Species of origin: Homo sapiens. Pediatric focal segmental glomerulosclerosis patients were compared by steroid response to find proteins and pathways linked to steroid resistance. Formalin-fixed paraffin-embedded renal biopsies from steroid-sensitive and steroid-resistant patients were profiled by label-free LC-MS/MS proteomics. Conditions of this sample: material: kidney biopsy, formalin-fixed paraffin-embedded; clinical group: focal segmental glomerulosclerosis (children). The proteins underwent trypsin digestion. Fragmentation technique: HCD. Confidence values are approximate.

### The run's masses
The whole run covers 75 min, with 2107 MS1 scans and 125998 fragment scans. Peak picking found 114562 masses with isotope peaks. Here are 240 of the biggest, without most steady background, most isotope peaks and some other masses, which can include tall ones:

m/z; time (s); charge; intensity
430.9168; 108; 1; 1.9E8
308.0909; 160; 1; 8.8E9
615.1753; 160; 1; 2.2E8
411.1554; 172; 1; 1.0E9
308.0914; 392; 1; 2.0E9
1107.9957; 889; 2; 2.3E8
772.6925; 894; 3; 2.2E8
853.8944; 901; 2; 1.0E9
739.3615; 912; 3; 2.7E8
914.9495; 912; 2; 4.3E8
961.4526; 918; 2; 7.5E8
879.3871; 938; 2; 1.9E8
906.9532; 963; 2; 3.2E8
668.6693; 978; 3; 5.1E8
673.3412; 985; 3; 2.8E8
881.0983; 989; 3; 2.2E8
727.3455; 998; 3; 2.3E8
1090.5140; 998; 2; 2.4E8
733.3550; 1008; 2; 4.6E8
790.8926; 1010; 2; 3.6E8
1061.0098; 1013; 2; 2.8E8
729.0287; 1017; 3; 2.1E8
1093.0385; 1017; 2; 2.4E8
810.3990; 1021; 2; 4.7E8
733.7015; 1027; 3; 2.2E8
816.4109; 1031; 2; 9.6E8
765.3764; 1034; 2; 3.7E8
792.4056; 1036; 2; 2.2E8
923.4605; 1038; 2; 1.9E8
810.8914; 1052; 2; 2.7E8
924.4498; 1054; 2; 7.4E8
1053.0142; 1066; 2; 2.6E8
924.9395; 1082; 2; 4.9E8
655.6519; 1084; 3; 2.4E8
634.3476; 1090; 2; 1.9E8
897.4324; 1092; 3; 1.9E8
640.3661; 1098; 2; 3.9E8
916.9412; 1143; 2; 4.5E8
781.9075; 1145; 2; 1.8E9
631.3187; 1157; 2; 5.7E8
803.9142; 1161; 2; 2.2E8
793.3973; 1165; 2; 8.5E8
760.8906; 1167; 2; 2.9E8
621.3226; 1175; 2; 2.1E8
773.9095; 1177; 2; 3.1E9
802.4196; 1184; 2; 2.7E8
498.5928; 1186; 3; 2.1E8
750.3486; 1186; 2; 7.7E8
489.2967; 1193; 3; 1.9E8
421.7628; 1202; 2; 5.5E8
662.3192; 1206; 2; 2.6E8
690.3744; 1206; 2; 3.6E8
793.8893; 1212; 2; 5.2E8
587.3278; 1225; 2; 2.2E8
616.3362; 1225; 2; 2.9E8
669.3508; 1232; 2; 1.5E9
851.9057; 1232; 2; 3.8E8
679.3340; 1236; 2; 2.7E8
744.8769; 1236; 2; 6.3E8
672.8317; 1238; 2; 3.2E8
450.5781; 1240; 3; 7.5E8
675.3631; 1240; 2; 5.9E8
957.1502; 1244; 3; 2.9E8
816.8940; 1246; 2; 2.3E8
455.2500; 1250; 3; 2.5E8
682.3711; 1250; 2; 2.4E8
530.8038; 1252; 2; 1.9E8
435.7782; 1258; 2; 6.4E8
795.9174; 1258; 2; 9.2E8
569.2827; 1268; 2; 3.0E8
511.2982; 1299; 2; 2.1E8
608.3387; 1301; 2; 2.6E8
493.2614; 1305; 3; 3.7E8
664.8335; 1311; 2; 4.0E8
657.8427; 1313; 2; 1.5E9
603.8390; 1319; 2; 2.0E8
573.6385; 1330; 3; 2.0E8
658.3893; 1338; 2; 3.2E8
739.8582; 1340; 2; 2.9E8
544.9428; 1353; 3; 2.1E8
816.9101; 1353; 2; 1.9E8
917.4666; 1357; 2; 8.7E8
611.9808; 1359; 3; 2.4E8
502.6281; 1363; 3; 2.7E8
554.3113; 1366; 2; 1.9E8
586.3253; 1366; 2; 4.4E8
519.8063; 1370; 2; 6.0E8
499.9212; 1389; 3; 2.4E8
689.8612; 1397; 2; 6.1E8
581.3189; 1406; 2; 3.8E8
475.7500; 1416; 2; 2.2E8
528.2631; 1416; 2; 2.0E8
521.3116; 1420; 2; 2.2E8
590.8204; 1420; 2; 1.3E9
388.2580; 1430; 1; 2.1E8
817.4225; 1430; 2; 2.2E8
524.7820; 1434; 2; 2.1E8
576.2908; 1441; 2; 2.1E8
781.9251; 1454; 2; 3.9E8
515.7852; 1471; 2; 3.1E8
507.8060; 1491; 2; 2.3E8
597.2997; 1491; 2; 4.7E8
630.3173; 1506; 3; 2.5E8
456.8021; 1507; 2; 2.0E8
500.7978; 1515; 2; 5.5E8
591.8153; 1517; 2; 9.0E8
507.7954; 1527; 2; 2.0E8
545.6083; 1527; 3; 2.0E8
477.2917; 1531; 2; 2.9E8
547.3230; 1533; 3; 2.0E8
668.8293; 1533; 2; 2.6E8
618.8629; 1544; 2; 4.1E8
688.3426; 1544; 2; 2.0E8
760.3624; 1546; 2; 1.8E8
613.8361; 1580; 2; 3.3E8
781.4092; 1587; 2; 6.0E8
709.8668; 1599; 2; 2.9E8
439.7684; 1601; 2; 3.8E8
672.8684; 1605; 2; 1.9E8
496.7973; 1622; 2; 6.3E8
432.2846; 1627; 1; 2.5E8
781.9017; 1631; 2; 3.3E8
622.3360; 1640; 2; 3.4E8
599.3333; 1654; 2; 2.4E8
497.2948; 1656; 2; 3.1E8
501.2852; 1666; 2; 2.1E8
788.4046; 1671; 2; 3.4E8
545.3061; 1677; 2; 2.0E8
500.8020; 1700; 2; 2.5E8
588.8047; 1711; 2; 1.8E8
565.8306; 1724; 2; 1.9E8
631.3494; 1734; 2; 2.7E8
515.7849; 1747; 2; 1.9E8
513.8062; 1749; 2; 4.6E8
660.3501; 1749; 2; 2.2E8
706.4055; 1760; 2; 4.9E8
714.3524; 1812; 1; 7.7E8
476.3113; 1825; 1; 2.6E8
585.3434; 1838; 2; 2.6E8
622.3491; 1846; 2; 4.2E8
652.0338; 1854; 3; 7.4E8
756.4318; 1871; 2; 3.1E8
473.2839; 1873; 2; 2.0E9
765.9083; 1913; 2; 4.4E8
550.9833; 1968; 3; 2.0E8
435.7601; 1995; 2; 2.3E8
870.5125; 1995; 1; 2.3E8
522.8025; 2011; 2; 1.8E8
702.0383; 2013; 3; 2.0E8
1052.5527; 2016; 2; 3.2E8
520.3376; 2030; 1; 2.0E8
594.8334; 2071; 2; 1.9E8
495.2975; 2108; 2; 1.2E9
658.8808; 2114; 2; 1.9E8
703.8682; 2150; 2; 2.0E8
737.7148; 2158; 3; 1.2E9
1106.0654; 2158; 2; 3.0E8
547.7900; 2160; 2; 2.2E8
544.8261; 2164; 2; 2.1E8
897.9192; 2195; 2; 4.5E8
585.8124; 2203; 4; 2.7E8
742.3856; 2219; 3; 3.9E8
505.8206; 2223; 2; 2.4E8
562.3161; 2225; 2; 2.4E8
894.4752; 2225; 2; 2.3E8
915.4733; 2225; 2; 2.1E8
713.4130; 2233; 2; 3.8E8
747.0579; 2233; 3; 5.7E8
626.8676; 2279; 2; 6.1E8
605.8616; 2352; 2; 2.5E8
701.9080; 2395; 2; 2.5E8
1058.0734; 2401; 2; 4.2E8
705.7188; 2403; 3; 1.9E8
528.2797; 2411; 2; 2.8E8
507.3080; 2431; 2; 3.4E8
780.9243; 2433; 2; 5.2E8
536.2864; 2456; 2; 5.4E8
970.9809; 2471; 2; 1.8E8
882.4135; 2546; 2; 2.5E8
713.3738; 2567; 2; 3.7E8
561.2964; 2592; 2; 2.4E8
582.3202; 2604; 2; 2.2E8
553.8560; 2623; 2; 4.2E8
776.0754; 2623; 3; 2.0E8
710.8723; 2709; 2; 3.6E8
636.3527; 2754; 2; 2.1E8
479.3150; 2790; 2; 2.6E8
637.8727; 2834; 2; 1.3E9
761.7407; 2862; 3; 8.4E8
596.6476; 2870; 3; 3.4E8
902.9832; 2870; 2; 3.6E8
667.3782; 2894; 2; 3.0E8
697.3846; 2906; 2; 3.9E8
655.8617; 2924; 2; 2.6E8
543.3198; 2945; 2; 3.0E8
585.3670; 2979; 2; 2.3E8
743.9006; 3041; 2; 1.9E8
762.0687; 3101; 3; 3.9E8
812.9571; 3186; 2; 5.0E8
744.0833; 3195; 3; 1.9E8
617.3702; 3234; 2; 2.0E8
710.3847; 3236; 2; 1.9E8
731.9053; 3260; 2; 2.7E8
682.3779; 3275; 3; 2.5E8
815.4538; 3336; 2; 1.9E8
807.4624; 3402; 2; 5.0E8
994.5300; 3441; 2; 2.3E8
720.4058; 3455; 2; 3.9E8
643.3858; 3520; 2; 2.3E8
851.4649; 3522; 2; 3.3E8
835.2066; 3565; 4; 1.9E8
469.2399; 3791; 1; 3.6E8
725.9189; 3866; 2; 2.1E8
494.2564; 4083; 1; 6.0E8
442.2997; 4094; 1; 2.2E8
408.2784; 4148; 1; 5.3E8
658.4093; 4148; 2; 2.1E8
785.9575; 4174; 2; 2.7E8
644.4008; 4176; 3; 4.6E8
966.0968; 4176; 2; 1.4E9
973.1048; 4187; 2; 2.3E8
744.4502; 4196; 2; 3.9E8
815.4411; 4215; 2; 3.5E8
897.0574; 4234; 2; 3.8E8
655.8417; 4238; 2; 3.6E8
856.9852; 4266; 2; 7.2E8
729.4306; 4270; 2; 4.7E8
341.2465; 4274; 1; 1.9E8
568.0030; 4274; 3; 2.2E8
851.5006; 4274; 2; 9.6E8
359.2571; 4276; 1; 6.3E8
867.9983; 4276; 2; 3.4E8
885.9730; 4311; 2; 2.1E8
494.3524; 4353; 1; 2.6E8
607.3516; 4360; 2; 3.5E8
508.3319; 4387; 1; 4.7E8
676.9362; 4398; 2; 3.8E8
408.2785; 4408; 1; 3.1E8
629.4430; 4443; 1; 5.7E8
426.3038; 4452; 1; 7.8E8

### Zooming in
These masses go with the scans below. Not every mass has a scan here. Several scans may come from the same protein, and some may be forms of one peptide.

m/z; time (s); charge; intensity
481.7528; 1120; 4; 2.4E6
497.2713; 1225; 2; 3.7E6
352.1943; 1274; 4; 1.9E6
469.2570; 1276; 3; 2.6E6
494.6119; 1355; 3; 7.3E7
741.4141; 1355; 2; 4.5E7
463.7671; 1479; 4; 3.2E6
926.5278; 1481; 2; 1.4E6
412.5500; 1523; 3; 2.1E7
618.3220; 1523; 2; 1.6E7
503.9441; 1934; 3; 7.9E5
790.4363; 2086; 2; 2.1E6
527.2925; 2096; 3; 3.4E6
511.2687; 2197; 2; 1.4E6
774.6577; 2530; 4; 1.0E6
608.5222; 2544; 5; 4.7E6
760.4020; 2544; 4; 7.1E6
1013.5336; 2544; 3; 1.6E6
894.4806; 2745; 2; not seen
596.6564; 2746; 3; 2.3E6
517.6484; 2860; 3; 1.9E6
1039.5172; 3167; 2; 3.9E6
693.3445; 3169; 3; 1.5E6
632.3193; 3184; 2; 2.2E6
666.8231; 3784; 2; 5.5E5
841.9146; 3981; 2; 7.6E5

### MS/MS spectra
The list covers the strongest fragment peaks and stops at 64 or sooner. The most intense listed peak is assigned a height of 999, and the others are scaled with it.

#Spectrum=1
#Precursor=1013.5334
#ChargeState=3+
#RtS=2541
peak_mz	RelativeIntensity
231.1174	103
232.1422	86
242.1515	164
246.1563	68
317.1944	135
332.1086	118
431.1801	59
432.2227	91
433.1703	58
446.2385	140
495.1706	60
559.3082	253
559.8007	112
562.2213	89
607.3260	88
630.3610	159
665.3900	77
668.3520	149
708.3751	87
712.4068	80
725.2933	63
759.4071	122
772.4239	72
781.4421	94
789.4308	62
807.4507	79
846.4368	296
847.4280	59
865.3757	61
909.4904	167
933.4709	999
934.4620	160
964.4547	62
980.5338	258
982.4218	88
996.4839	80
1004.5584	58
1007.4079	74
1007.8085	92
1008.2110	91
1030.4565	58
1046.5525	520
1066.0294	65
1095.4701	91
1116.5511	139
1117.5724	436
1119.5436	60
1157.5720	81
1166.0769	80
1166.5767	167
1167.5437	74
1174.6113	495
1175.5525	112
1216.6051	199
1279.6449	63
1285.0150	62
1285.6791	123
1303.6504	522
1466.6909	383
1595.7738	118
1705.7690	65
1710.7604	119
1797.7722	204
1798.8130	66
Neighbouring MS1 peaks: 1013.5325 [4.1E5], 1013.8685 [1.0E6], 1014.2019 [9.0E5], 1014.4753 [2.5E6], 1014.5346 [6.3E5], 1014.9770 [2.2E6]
Peptide: LQVEHTVTEEITDVDLVHAQIHVAEGR
Probability: 99%
Ions assigned: 1117.5724 = y10; 980.5338 = y9; 559.3082 = y10++; 1216.6051 = y22++; 909.4904 = y8; 1166.5767 = b10; 242.1515 = b2; 668.3520 = y6; 446.2385 = b8-NH3++; 1116.5511 = y20++; 781.4421 = y7; 432.2227 = y4; 607.3260 = b5; 708.3751 = b6; 232.1422 = y2; 1157.5720 = y21-NH3++; 807.4507 = b7; 665.3900 = y12++; 772.4239 = y14++; 1066.0294 = y19++; 1279.6449 = b11; 789.4308 = b7-H2O; 431.1801 = int(TDVD)

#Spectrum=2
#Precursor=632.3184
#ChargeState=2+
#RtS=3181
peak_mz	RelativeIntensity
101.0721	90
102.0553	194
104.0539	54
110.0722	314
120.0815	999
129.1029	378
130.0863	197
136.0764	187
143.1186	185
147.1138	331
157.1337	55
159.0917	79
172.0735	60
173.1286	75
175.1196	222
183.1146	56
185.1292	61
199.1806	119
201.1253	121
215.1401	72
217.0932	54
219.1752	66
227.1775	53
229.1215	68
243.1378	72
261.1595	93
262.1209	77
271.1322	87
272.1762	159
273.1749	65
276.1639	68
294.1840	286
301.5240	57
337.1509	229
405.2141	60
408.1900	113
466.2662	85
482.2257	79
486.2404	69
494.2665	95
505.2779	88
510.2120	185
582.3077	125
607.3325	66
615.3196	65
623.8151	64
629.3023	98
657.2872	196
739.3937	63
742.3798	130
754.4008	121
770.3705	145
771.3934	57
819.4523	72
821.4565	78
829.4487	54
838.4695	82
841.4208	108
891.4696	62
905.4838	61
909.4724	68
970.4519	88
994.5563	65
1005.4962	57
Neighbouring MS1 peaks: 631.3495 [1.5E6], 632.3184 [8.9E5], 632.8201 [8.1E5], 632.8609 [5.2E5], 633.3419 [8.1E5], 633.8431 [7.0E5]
Peptide: [Formyl]-MVNHFIAEFK
Probability: 85%
Ions assigned: 120.0815 = F immonium; 129.1029 = y1-H2O; 147.1138 = y1; 110.0722 = H immonium; 294.1840 = y2; 130.0863 = y1-NH3; 657.2872 = b5; 102.0553 = E immonium; 510.2120 = b4; 770.3705 = b6; 742.3798 = a6; 754.4008 = y6; 841.4208 = b7; 494.2665 = y4; 970.4519 = b8; 623.8151 = precursor-NH3++; 891.4696 = y7; 405.2141 = y3-H2O; 104.0539 = M immonium

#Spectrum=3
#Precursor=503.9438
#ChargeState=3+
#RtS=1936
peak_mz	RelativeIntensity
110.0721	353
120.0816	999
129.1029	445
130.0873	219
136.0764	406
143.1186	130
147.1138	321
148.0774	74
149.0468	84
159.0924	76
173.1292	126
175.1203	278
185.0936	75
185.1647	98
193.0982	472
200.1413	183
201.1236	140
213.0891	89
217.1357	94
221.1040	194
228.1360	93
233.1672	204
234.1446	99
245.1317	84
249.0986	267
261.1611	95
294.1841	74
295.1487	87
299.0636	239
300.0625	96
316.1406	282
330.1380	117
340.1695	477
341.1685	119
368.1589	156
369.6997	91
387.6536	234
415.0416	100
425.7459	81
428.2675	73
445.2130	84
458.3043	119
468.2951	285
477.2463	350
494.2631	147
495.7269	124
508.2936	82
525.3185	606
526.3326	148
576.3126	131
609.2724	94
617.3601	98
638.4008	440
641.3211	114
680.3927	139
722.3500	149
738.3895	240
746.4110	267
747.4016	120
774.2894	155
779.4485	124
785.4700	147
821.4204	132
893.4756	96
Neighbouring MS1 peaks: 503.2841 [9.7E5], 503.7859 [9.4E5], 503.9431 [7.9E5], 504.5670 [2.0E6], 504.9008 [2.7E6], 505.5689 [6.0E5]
Peptide: [Formyl]-SQIHDIVLVGGSTR
Probability: 30%
Ions assigned: 110.0721 = H immonium; 477.2463 = y5; 175.1203 = y1; 722.3500 = b6; 821.4204 = b7; 576.3126 = y6; 609.2724 = b5; 508.2936 = b9-H2O++

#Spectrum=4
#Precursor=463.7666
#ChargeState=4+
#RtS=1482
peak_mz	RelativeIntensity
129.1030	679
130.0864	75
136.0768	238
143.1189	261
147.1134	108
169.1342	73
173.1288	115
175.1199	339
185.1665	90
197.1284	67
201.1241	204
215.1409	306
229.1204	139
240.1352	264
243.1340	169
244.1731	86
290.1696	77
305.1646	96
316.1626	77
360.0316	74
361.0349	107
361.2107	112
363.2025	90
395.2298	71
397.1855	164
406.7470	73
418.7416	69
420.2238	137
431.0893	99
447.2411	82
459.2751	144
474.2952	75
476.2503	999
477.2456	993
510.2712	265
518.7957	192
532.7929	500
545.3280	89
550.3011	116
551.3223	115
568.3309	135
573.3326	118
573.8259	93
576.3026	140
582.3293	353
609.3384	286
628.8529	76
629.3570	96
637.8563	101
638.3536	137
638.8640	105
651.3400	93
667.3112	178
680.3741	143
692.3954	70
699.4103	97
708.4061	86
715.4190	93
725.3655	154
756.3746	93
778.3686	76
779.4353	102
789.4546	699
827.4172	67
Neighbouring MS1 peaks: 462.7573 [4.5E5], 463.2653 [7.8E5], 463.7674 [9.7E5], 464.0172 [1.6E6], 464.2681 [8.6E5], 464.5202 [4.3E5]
Peptide: unassigned

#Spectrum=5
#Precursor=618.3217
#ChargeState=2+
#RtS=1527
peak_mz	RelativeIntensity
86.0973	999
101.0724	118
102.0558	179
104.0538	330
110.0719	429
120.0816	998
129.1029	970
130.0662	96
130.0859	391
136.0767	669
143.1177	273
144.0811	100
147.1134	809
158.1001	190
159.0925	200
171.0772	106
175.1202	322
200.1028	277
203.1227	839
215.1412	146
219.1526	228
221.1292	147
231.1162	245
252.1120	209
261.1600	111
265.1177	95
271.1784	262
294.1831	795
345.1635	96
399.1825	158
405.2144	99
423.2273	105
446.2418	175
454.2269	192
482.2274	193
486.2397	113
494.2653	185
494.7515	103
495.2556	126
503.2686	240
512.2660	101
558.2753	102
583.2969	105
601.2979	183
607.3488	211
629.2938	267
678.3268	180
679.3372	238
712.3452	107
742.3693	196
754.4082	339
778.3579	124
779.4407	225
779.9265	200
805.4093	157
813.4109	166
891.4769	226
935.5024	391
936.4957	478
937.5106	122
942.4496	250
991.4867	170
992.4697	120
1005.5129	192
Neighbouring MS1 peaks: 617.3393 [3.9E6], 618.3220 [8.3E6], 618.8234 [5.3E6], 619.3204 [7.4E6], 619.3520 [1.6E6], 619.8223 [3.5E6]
Against scan 2, this peptide measures about 27.99 Da lighter. Recurring here: that scan's y1, y2, y4, y6 and y7. Shifted by that mass: that scan's b4 to 482.2274, b5 to 629.2938, b6 to 742.3693, b7 to 813.4109, b8 to 942.4496.
Peptide: MVNHFIAEFK
Probability: 99%
Ions assigned: 86.0973 = L/I immonium; 120.0816 = F immonium; 129.1029 = y1-H2O; 203.1227 = a2; 147.1134 = y1; 294.1831 = y2; 110.0719 = H immonium; 130.0859 = y1-NH3; 754.4082 = y6; 104.0538 = M immonium; 629.2938 = b5; 942.4496 = b8; 231.1162 = b2; 503.2686 = y8++; 891.4769 = y7; 607.3488 = y5; 252.1120 = int(NH); 742.3693 = b6; 482.2274 = b4; 1005.5129 = y8; 454.2269 = a4; 494.2653 = y4; 601.2979 = a5; 102.0558 = E immonium; 446.2418 = y7++; 813.4109 = b7; 399.1825 = int(NHF); 495.2556 = y8-NH3++ isotope; 261.1600 = int(FI); 423.2273 = y3; 494.7515 = y8-NH3++; 512.2660 = int(NHFI); 405.2144 = y3-H2O; 345.1635 = b3

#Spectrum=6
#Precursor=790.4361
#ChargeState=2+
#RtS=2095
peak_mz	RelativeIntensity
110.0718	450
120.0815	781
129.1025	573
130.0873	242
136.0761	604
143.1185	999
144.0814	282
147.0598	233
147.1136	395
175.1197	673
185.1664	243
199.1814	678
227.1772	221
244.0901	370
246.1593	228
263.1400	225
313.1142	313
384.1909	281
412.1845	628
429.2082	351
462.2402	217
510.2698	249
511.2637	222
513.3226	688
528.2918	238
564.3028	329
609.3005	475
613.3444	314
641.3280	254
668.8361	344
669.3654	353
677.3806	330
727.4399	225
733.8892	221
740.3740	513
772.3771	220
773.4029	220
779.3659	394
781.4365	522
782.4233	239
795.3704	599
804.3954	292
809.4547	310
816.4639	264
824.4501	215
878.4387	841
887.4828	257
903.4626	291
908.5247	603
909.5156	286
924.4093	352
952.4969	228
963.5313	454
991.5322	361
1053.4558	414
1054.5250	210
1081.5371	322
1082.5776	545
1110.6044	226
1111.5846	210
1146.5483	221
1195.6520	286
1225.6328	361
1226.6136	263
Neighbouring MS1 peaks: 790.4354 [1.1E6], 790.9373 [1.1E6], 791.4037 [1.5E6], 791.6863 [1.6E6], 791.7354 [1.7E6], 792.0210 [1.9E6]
Peptide: LLQDFFNGK[Methyl]ELNK
Probability: 60%
Other contenders: LLQDFFNGKE[Methyl]LNK (25%)
Too few site-determining ions to place the modification firmly.
Ions assigned under the best match: 878.4387 = b7; 120.0815 = F immonium; 199.1814 = a2; 129.1025 = y1-H2O; 781.4365 = precursor-H2O++; 963.5313 = y8; 147.1136 = y1; 1225.6328 = y10; 668.8361 = y11-NH3++; 816.4639 = y7; 130.0873 = y1-NH3; 1110.6044 = y9; 733.8892 = y12++; 227.1772 = b2

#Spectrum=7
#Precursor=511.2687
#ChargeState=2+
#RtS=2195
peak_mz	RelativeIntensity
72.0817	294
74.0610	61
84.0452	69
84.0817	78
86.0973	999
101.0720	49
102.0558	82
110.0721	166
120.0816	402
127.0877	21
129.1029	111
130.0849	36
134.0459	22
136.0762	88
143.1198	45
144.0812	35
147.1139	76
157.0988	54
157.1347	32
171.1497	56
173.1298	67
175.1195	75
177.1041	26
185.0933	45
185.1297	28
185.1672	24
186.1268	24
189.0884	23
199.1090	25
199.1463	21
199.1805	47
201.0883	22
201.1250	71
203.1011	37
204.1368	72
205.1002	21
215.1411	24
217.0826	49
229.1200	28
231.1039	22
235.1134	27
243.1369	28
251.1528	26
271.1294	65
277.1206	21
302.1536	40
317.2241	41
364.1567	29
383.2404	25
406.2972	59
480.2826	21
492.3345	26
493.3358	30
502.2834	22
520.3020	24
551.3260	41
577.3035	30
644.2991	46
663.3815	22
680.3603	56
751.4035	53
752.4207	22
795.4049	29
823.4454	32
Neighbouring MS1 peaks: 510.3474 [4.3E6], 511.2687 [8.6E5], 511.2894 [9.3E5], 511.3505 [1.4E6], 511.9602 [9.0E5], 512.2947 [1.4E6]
Peptide: [Formyl]-EIAEAYLGK
Probability: 75%
Ions assigned: 86.0973 = L/I immonium; 129.1029 = y1-H2O; 136.0762 = Y immonium; 102.0558 = E immonium; 84.0817 = K-NH3 immonium; 147.1139 = y1; 204.1368 = y2; 84.0452 = E-H2O immonium; 271.1294 = b2; 680.3603 = y6; 751.4035 = y7; 551.3260 = y5; 317.2241 = y3; 130.0849 = y1-NH3; 243.1369 = a2; 186.1268 = y2-H2O; 480.2826 = y4

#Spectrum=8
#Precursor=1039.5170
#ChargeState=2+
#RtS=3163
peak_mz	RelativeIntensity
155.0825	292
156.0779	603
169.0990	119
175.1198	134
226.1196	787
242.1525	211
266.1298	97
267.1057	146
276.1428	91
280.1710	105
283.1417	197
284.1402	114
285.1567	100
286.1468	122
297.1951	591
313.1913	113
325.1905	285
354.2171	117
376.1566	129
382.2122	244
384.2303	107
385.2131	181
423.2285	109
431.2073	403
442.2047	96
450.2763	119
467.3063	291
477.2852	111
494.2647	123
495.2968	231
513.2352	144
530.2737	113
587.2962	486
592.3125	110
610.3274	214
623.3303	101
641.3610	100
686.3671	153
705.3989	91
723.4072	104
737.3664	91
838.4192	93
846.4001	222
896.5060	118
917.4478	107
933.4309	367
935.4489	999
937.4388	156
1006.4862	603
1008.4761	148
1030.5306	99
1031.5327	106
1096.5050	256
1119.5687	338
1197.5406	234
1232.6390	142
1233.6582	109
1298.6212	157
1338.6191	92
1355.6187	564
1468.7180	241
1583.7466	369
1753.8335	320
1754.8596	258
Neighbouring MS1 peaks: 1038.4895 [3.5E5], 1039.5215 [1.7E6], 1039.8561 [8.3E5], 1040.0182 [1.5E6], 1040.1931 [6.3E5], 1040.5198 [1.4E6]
Peptide: GPAVGIDLGTTYSC[Carbamidomethyl]VGVFQH
Probability: 99%
Ions assigned: 226.1196 = b3; 156.0779 = y1; 297.1951 = a4; 1355.6187 = y12; 587.2962 = y5; 431.2073 = y3; 1583.7466 = y14; 933.4309 = y8; 1753.8335 = y16; 155.0825 = b2; 325.1905 = b4; 1096.5050 = y9; 382.2122 = b5; 1468.7180 = y13; 1197.5406 = y10; 495.2968 = b6; 846.4001 = y7; 610.3274 = b7; 385.2131 = int(VGID); 686.3671 = y6; 267.1057 = y2-NH3; 1232.6390 = b13; 169.0990 = int(PA); 354.2171 = a5; 284.1402 = y2; 530.2737 = y4; 477.2852 = b6-H2O; 592.3125 = b7-H2O; 723.4072 = b8; 705.3989 = b8-H2O

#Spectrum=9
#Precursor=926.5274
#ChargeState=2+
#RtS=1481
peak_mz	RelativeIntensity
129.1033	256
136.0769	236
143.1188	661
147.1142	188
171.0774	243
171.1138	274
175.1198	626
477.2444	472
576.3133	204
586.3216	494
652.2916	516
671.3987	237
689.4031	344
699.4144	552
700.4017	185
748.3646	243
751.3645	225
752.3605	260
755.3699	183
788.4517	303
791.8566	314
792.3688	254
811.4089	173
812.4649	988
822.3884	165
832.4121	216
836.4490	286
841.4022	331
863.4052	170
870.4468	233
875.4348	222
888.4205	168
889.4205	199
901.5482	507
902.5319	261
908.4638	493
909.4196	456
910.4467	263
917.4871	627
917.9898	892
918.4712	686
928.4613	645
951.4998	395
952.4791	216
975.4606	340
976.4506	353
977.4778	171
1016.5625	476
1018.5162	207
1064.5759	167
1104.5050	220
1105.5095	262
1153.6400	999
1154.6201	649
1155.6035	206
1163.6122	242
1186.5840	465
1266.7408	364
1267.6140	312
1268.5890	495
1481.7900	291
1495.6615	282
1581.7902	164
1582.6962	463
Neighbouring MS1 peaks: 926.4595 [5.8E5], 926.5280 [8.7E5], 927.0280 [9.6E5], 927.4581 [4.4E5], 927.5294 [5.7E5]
Peptide: no reliable match

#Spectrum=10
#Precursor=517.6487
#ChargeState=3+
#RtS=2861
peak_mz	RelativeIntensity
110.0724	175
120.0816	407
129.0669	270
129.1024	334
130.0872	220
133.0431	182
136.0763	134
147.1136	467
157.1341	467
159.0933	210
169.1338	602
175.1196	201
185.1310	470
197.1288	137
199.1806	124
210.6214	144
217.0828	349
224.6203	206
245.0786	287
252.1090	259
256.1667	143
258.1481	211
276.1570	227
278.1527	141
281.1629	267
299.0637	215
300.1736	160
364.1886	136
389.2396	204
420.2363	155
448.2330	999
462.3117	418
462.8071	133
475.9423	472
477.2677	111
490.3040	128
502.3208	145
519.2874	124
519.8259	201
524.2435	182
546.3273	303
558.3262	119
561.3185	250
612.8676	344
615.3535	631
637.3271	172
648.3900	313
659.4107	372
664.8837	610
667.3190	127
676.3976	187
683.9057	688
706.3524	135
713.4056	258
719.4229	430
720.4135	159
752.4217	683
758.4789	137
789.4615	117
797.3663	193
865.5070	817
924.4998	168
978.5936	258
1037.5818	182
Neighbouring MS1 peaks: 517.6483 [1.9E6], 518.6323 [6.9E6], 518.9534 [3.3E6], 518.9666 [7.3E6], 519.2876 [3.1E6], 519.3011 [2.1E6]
Peptide: LAAAWDALIVRPVR
Probability: 99%
Ions assigned: 683.9057 = y12++; 185.1310 = b2; 157.1341 = a2; 719.4229 = y13++; 462.3117 = y8++; 612.8676 = y10++; 648.3900 = y11++; 159.0933 = W immonium; 175.1196 = y1; 519.8259 = y9++; 256.1667 = b3
Probable second peptide in the scan: GAPVGGHILSYLLEK (3+), giving 129.0669 = b2; 147.1136 = y1; 276.1570 = y2; 389.2396 = y3; 752.4217 = y6; 865.5070 = y7; 978.5936 = y8

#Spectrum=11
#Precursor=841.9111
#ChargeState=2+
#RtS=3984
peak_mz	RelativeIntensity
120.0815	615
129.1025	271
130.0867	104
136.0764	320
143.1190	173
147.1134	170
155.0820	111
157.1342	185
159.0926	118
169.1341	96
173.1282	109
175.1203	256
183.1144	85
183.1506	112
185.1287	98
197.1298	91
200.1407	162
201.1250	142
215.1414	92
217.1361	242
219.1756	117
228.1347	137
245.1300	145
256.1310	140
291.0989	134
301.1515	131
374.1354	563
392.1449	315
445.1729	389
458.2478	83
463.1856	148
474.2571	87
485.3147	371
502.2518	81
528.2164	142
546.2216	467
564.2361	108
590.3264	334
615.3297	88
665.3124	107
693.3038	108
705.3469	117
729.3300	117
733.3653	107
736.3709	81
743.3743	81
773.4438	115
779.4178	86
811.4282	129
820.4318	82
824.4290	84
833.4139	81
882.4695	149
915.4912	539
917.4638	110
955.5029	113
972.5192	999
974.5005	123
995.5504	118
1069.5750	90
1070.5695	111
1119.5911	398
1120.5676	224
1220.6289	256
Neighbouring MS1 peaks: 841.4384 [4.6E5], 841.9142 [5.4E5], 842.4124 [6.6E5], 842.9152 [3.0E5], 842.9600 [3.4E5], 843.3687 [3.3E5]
Peptide: [Formyl]-DFTATFGPLDSLNTR
Probability: 90%
Ions assigned: 972.5192 = y9; 120.0815 = F immonium; 374.1354 = b3-H2O; 915.4912 = y8; 546.2216 = b5-H2O; 1119.5911 = y10; 445.1729 = b4-H2O; 590.3264 = y5; 392.1449 = b3; 175.1203 = y1; 1220.6289 = y11; 200.1407 = int(LN-CO); 463.1856 = b4; 201.1250 = int(SL); 228.1347 = int(LN); 291.0989 = b2; 705.3469 = y6; 955.5029 = y9-NH3; 155.0820 = int(GP); 173.1282 = int(SL-CO); 564.2361 = b5; 183.1144 = int(SL-H2O); 458.2478 = y8++

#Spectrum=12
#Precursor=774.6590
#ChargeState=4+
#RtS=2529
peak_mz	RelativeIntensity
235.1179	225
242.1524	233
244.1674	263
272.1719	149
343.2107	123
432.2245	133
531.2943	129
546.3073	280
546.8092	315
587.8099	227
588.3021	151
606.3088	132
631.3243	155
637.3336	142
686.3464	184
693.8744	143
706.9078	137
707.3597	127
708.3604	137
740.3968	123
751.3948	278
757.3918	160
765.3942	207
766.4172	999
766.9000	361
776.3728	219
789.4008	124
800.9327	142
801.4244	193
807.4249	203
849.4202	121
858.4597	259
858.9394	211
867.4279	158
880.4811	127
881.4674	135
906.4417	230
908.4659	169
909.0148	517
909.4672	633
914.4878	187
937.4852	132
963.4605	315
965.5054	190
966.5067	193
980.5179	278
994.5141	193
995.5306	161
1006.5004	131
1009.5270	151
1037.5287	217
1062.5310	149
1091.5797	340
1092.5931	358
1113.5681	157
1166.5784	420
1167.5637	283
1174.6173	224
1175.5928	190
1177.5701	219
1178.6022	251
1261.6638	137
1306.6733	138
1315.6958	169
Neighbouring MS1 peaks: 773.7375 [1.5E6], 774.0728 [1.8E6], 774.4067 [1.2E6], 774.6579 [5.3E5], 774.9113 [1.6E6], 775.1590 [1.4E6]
Peptide: LQVEHTVTEEITDVDLVHAQIH[Carbamidomethyl]VAEGR
Probability: 50%
Other contenders: LQVEHTVTEEITDVDLVH[Carbamidomethyl]AQIHVAEGR (25%)
Too few site-determining ions to place the modification firmly.
Ions assigned under the best match: 1166.5784 = b10; 751.3948 = y13++; 858.4597 = y15++; 242.1524 = b2; 587.8099 = y10++; 1174.6173 = y10; 1037.5287 = b9; 807.4249 = b7; 966.5067 = y8; 965.5054 = y17++; 908.4659 = b8; 631.3243 = b11-H2O++; 1009.5270 = a9; 693.8744 = y12++; 637.3336 = y11++; 800.9327 = y14++; 708.3604 = b6; 1261.6638 = b11-H2O; 432.2245 = y4; 606.3088 = y16+++; 531.2943 = y5; 707.3597 = y6-H2O; 789.4008 = b14-NH3++

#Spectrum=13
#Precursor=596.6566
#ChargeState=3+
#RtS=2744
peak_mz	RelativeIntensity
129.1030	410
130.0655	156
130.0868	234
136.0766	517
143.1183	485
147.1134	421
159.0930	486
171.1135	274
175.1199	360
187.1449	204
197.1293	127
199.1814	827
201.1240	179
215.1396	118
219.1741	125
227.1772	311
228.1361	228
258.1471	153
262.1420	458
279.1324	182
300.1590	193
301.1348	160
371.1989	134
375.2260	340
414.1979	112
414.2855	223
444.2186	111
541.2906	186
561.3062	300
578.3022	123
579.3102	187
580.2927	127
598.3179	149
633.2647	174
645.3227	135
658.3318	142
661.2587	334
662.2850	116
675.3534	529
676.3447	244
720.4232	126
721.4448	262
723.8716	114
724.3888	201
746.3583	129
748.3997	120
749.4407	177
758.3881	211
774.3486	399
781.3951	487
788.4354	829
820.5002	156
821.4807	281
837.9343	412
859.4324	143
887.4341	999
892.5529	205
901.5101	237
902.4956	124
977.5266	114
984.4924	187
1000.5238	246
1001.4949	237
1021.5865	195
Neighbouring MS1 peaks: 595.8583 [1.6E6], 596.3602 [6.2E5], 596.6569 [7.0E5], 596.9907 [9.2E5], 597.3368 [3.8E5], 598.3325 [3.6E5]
Peptide: ILDK[Methyl]C[Carbamidomethyl]NEIINWLDK
Probability: 80%
Ions assigned: 887.4341 = b7; 788.4354 = y6; 199.1814 = a2; 675.3534 = y5; 781.3951 = y12++; 159.0930 = W immonium; 262.1420 = y2; 147.1134 = y1; 837.9343 = y13++; 129.1030 = y1-H2O; 375.2260 = y3; 227.1772 = b2; 561.3062 = y4; 1000.5238 = b8; 901.5101 = y7; 130.0868 = y1-NH3; 228.1361 = int(IN); 758.3881 = b6; 258.1471 = int(DK[Methyl]); 658.3318 = y5-NH3; 723.8716 = y11++; 444.2186 = b7++

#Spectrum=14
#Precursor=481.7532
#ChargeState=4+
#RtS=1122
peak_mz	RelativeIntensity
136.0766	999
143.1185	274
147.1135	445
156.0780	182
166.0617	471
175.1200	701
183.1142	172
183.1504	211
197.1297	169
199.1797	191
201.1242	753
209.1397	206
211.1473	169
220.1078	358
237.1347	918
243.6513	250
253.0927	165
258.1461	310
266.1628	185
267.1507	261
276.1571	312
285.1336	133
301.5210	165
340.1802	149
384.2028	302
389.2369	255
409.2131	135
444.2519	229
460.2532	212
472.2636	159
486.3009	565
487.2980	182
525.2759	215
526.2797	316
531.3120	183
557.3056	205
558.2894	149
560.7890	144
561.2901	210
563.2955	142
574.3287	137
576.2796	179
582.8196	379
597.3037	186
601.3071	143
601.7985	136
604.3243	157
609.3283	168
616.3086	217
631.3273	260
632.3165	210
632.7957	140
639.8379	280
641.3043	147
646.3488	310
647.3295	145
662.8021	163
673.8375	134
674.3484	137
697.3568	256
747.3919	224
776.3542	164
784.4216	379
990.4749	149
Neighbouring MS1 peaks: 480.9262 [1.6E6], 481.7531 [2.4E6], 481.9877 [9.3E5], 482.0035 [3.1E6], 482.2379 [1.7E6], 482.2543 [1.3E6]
Peptide: VHFFTQDHKPSNPLEK
Probability: 99%
Ions assigned: 237.1347 = b2; 486.3009 = y4; 147.1135 = y1; 784.4216 = y7; 276.1571 = y2; 258.1461 = y2-H2O; 384.2028 = b3; 697.3568 = y12++; 389.2369 = y3; 243.6513 = y4++; 632.3165 = b5; 209.1397 = a2; 604.3243 = a5; 563.2955 = y14+++

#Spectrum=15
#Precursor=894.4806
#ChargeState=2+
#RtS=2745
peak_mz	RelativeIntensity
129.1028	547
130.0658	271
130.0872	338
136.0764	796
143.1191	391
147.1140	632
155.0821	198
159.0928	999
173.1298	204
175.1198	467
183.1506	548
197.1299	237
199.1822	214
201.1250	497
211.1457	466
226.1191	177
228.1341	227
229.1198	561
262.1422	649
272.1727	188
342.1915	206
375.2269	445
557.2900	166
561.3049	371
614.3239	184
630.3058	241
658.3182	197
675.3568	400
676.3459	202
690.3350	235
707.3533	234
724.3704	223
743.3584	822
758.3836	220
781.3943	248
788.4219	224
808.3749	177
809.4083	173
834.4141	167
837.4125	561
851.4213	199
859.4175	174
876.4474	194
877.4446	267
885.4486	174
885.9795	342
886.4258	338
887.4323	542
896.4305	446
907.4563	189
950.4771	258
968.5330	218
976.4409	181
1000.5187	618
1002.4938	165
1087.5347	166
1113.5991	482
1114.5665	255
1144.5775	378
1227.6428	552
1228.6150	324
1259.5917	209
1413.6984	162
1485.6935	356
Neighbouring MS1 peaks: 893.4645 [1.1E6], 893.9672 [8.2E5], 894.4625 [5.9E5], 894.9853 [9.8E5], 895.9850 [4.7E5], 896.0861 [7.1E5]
Peptide: no confident match

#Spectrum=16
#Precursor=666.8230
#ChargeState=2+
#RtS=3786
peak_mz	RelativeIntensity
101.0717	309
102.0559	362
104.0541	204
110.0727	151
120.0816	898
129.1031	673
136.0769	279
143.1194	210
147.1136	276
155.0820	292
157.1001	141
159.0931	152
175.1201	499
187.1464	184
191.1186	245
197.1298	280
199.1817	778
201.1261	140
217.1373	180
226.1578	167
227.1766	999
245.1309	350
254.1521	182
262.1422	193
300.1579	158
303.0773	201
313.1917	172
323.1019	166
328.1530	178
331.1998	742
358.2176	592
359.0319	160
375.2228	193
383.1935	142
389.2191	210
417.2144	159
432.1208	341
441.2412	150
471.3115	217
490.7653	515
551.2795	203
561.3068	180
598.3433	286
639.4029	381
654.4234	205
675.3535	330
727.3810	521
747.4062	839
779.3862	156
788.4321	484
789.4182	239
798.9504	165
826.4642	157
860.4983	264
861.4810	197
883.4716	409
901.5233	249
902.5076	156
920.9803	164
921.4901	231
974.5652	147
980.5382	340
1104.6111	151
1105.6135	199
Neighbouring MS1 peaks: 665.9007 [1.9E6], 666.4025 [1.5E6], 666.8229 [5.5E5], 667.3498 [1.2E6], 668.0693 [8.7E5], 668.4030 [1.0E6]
Peptide: [Formyl]-C[Carbamidomethyl]NEIINWLDK
Probability: 40%
Ions assigned: 129.1031 = y1-H2O; 788.4321 = y6; 102.0559 = E immonium; 432.1208 = b3; 675.3535 = y5; 147.1136 = y1; 901.5233 = y7; 303.0773 = b2; 375.2228 = y3; 262.1422 = y2; 561.3068 = y4; 159.0931 = W immonium

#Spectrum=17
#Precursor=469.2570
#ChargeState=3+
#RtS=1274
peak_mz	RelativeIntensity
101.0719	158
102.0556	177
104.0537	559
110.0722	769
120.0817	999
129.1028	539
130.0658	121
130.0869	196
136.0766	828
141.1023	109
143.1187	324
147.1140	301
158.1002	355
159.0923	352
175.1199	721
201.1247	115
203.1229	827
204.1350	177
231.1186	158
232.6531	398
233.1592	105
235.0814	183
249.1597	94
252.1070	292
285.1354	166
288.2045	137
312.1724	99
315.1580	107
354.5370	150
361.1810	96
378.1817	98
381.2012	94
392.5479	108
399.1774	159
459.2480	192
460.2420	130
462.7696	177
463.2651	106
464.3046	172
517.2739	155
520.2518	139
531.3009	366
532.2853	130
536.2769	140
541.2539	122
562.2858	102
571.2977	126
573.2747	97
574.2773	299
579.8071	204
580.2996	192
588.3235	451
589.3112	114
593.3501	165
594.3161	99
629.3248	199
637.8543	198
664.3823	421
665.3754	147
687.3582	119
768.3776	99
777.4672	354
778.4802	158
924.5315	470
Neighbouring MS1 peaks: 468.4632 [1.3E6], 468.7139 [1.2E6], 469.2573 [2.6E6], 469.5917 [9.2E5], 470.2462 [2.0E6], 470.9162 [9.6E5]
Against scan 5, the neutral mass is about 170.12 Da heavier. Shared peaks include that scan's b2. Shifted by that mass: that scan's y2 to 464.3046 (y3 here), y3 to 593.3501 (y4 here), y4 to 664.3823 (y5 here), y5 to 777.4672 (y6 here), y6 to 924.5315 (y7 here).
Peptide: MVNHFIAEFK[Methyl]R
Probability: 85%
Ions assigned: 120.0817 = F immonium; 203.1229 = a2; 110.0722 = H immonium; 175.1199 = y1; 104.0537 = M immonium; 924.5315 = y7; 588.3235 = y9++; 664.3823 = y5; 232.6531 = y3++; 531.3009 = y8++; 777.4672 = y6; 579.8071 = y9-NH3++; 637.8543 = y10++; 462.7696 = y7++; 102.0556 = E immonium; 464.3046 = y3; 285.1354 = int(HF); 593.3501 = y4; 399.1774 = int(NHF); 231.1186 = b2; 354.5370 = y8+++; 392.5479 = y9+++

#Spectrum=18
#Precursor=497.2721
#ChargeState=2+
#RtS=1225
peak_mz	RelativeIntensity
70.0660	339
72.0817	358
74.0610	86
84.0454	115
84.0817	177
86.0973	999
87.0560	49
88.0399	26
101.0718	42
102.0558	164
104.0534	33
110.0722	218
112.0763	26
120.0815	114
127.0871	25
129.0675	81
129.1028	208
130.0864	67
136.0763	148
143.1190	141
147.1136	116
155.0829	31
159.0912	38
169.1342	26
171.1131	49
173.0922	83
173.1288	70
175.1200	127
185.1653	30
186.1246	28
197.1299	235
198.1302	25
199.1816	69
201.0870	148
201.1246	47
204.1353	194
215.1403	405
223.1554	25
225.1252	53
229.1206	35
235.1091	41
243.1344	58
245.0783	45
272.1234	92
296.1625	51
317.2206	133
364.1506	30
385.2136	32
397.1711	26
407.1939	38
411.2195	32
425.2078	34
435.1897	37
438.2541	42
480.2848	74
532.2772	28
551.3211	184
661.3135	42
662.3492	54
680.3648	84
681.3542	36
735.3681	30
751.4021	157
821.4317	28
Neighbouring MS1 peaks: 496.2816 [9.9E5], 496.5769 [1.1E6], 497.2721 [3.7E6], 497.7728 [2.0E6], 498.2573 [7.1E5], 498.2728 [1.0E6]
Peptide: EIAEAYLGK
Probability: 99%
Ions assigned: 86.0973 = L/I immonium; 215.1403 = a2; 129.1028 = y1-H2O; 204.1353 = y2; 551.3211 = y5; 84.0817 = K-NH3 immonium; 102.0558 = a1; 751.4021 = y7; 201.0870 = int(AE); 136.0763 = Y immonium; 143.1190 = int(LG-CO); 317.2206 = y3; 147.1136 = y1; 84.0454 = E-H2O immonium; 272.1234 = int(AEA); 680.3648 = y6; 173.0922 = int(AE-CO); 480.2848 = y4; 130.0864 = y1-NH3; 243.1344 = b2; 662.3492 = y6-H2O; 225.1252 = b2-H2O; 296.1625 = b3-H2O; 171.1131 = int(LG); 235.1091 = int(AY); 435.1897 = int(AEAY); 425.2078 = b4-H2O; 364.1506 = int(EAY); 186.1246 = y2-H2O

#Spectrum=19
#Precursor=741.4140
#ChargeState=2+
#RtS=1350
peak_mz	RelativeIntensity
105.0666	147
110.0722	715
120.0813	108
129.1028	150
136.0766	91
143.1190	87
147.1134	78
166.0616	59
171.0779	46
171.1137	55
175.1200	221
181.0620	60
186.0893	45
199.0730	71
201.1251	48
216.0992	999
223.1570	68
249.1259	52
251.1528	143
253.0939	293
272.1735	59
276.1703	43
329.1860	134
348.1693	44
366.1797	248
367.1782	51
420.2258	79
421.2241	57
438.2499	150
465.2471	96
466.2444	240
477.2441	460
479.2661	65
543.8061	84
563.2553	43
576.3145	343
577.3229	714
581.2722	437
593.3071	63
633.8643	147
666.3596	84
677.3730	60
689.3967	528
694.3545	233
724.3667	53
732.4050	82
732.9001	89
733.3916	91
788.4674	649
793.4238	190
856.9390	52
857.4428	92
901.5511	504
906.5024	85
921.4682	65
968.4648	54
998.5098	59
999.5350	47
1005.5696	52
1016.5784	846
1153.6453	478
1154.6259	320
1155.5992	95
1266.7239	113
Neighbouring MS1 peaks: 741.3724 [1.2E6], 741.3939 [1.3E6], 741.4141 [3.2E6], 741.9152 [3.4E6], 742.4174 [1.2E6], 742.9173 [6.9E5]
Peptide: SQIHDIVLVGGSTR
Probability: 99%
Ions assigned: 216.0992 = b2; 1016.5784 = y10; 110.0722 = H immonium; 577.3229 = y11++; 788.4674 = y8; 689.3967 = y7; 901.5511 = y9; 1153.6453 = y11; 477.2441 = y5; 581.2722 = b5; 576.3145 = y6; 253.0939 = int(HD); 366.1797 = int(IHD); 466.2444 = b4; 694.3545 = b6; 175.1200 = y1; 793.4238 = b7; 438.2499 = a4; 633.8643 = y12++; 251.1528 = int(IH); 329.1860 = b3; 1266.7239 = y12; 465.2471 = int(HDIV); 732.9001 = precursor-NH3++; 906.5024 = b8; 666.3596 = a6; 732.4050 = precursor-H2O++; 420.2258 = y4; 199.0730 = b2-NH3; 223.1570 = int(IH-CO); 479.2661 = int(IHDI); 1005.5696 = b9; 563.2553 = b5-H2O; 276.1703 = y2

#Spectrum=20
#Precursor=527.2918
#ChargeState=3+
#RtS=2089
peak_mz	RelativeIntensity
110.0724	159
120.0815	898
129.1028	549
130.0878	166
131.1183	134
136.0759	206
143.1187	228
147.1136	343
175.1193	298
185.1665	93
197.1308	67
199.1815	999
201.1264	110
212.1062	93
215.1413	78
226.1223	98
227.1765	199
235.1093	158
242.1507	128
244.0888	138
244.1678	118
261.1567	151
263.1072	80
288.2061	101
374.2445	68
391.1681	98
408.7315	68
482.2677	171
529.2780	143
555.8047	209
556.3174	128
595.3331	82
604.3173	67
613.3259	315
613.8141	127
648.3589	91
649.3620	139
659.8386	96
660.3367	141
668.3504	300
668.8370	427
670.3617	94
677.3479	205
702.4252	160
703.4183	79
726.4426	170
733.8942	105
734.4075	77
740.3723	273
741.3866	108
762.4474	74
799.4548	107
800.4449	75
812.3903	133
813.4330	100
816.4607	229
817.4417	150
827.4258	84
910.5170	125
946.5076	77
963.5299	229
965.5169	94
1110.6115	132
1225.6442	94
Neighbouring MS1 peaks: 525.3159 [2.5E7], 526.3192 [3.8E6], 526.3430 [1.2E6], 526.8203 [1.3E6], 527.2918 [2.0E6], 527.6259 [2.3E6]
Peptide: LLQDFFNGK[Methyl]ELNK
Probability: 65%
Other contenders: LLQDFFNGKE[Methyl]LNK (25%)
Too few site-determining ions to place the modification firmly.
Ions assigned under the best match: 199.1815 = a2; 120.0815 = F immonium; 129.1028 = y1-H2O; 668.8370 = y11-NH3++; 147.1136 = y1; 613.3259 = y10++; 668.3504 = y11-H2O++; 816.4607 = y7; 963.5299 = y8; 555.8047 = y9++; 677.3479 = y11++; 227.1765 = b2; 482.2677 = y8++; 130.0878 = y1-NH3; 702.4252 = y6; 261.1567 = y2; 1110.6115 = y9; 242.1507 = int(LQ); 733.8942 = y12++; 1225.6442 = y10; 946.5076 = y8-NH3; 408.7315 = y7++; 374.2445 = y3; 604.3173 = y10-H2O++

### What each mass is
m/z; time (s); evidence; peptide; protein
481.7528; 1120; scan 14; VHFFTQDHKPSNPLEK; PPM1A
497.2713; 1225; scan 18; EIAEAYLGK; HSPA8
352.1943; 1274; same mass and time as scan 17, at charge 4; MVNHFIAEFK[Methyl]R; HSPA8
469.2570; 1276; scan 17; MVNHFIAEFK[Methyl]R; HSPA8
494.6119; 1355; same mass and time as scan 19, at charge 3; SQIHDIVLVGGSTR; HSPA8
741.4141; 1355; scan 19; SQIHDIVLVGGSTR; HSPA8
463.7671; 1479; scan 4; unlabelled; -
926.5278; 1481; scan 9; unlabelled; -
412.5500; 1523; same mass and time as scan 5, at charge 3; MVNHFIAEFK; HSPA8
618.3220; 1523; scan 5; MVNHFIAEFK; HSPA8
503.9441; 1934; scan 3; [Formyl]-SQIHDIVLVGGSTR (only a guess); HSPA8, if the peptide is right
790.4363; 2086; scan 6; LLQDFFNGK[Methyl]ELNK (site uncertain); HSPA8 (or a close relative)
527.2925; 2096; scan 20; LLQDFFNGK[Methyl]ELNK (site uncertain); HSPA8 (or a close relative)
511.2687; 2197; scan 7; [Formyl]-EIAEAYLGK (uncertain); HSPA8, if the peptide is right
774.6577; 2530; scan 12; LQVEHTVTEEITDVDLVHAQIH[Carbamidomethyl]VAEGR (only a guess); PC, if the peptide is right
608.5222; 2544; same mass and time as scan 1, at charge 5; LQVEHTVTEEITDVDLVHAQIHVAEGR; PC
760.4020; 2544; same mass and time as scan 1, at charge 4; LQVEHTVTEEITDVDLVHAQIHVAEGR; PC
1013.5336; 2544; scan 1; LQVEHTVTEEITDVDLVHAQIHVAEGR; PC
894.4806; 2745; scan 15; unlabelled; -
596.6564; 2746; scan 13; ILDK[Methyl]C[Carbamidomethyl]NEIINWLDK (uncertain); HSPA8, if the peptide is right
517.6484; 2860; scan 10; LAAAWDALIVRPVR; ADPGK
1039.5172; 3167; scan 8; GPAVGIDLGTTYSC[Carbamidomethyl]VGVFQH; HSPA8
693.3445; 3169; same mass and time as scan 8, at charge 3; GPAVGIDLGTTYSC[Carbamidomethyl]VGVFQH; HSPA8
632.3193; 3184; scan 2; [Formyl]-MVNHFIAEFK; HSPA8
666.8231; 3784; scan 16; [Formyl]-C[Carbamidomethyl]NEIINWLDK (only a guess); HSPA8, if the peptide is right
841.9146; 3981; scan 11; [Formyl]-DFTATFGPLDSLNTR; PC

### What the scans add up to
- Scans 1 and 11: 2 peptides of Pyruvate carboxylase, mitochondrial (PC, P11498). These scans cover residues 329-355 and 1022-1036 of its 1178 residues. Scan 12 may belong here too.
- Scans 2, 5, 6, 8, 17, 18, 19 and 20: 6 peptides of Heat shock cognate 71 kDa protein (HSPA8, P11142). These scans cover residues 4-23, 129-137, 237-247, 329-342 and 349-361 of its 646 residues. 1 of the peptides could also come from a close relative. Scans 3, 7, 13 and 16 may belong here too.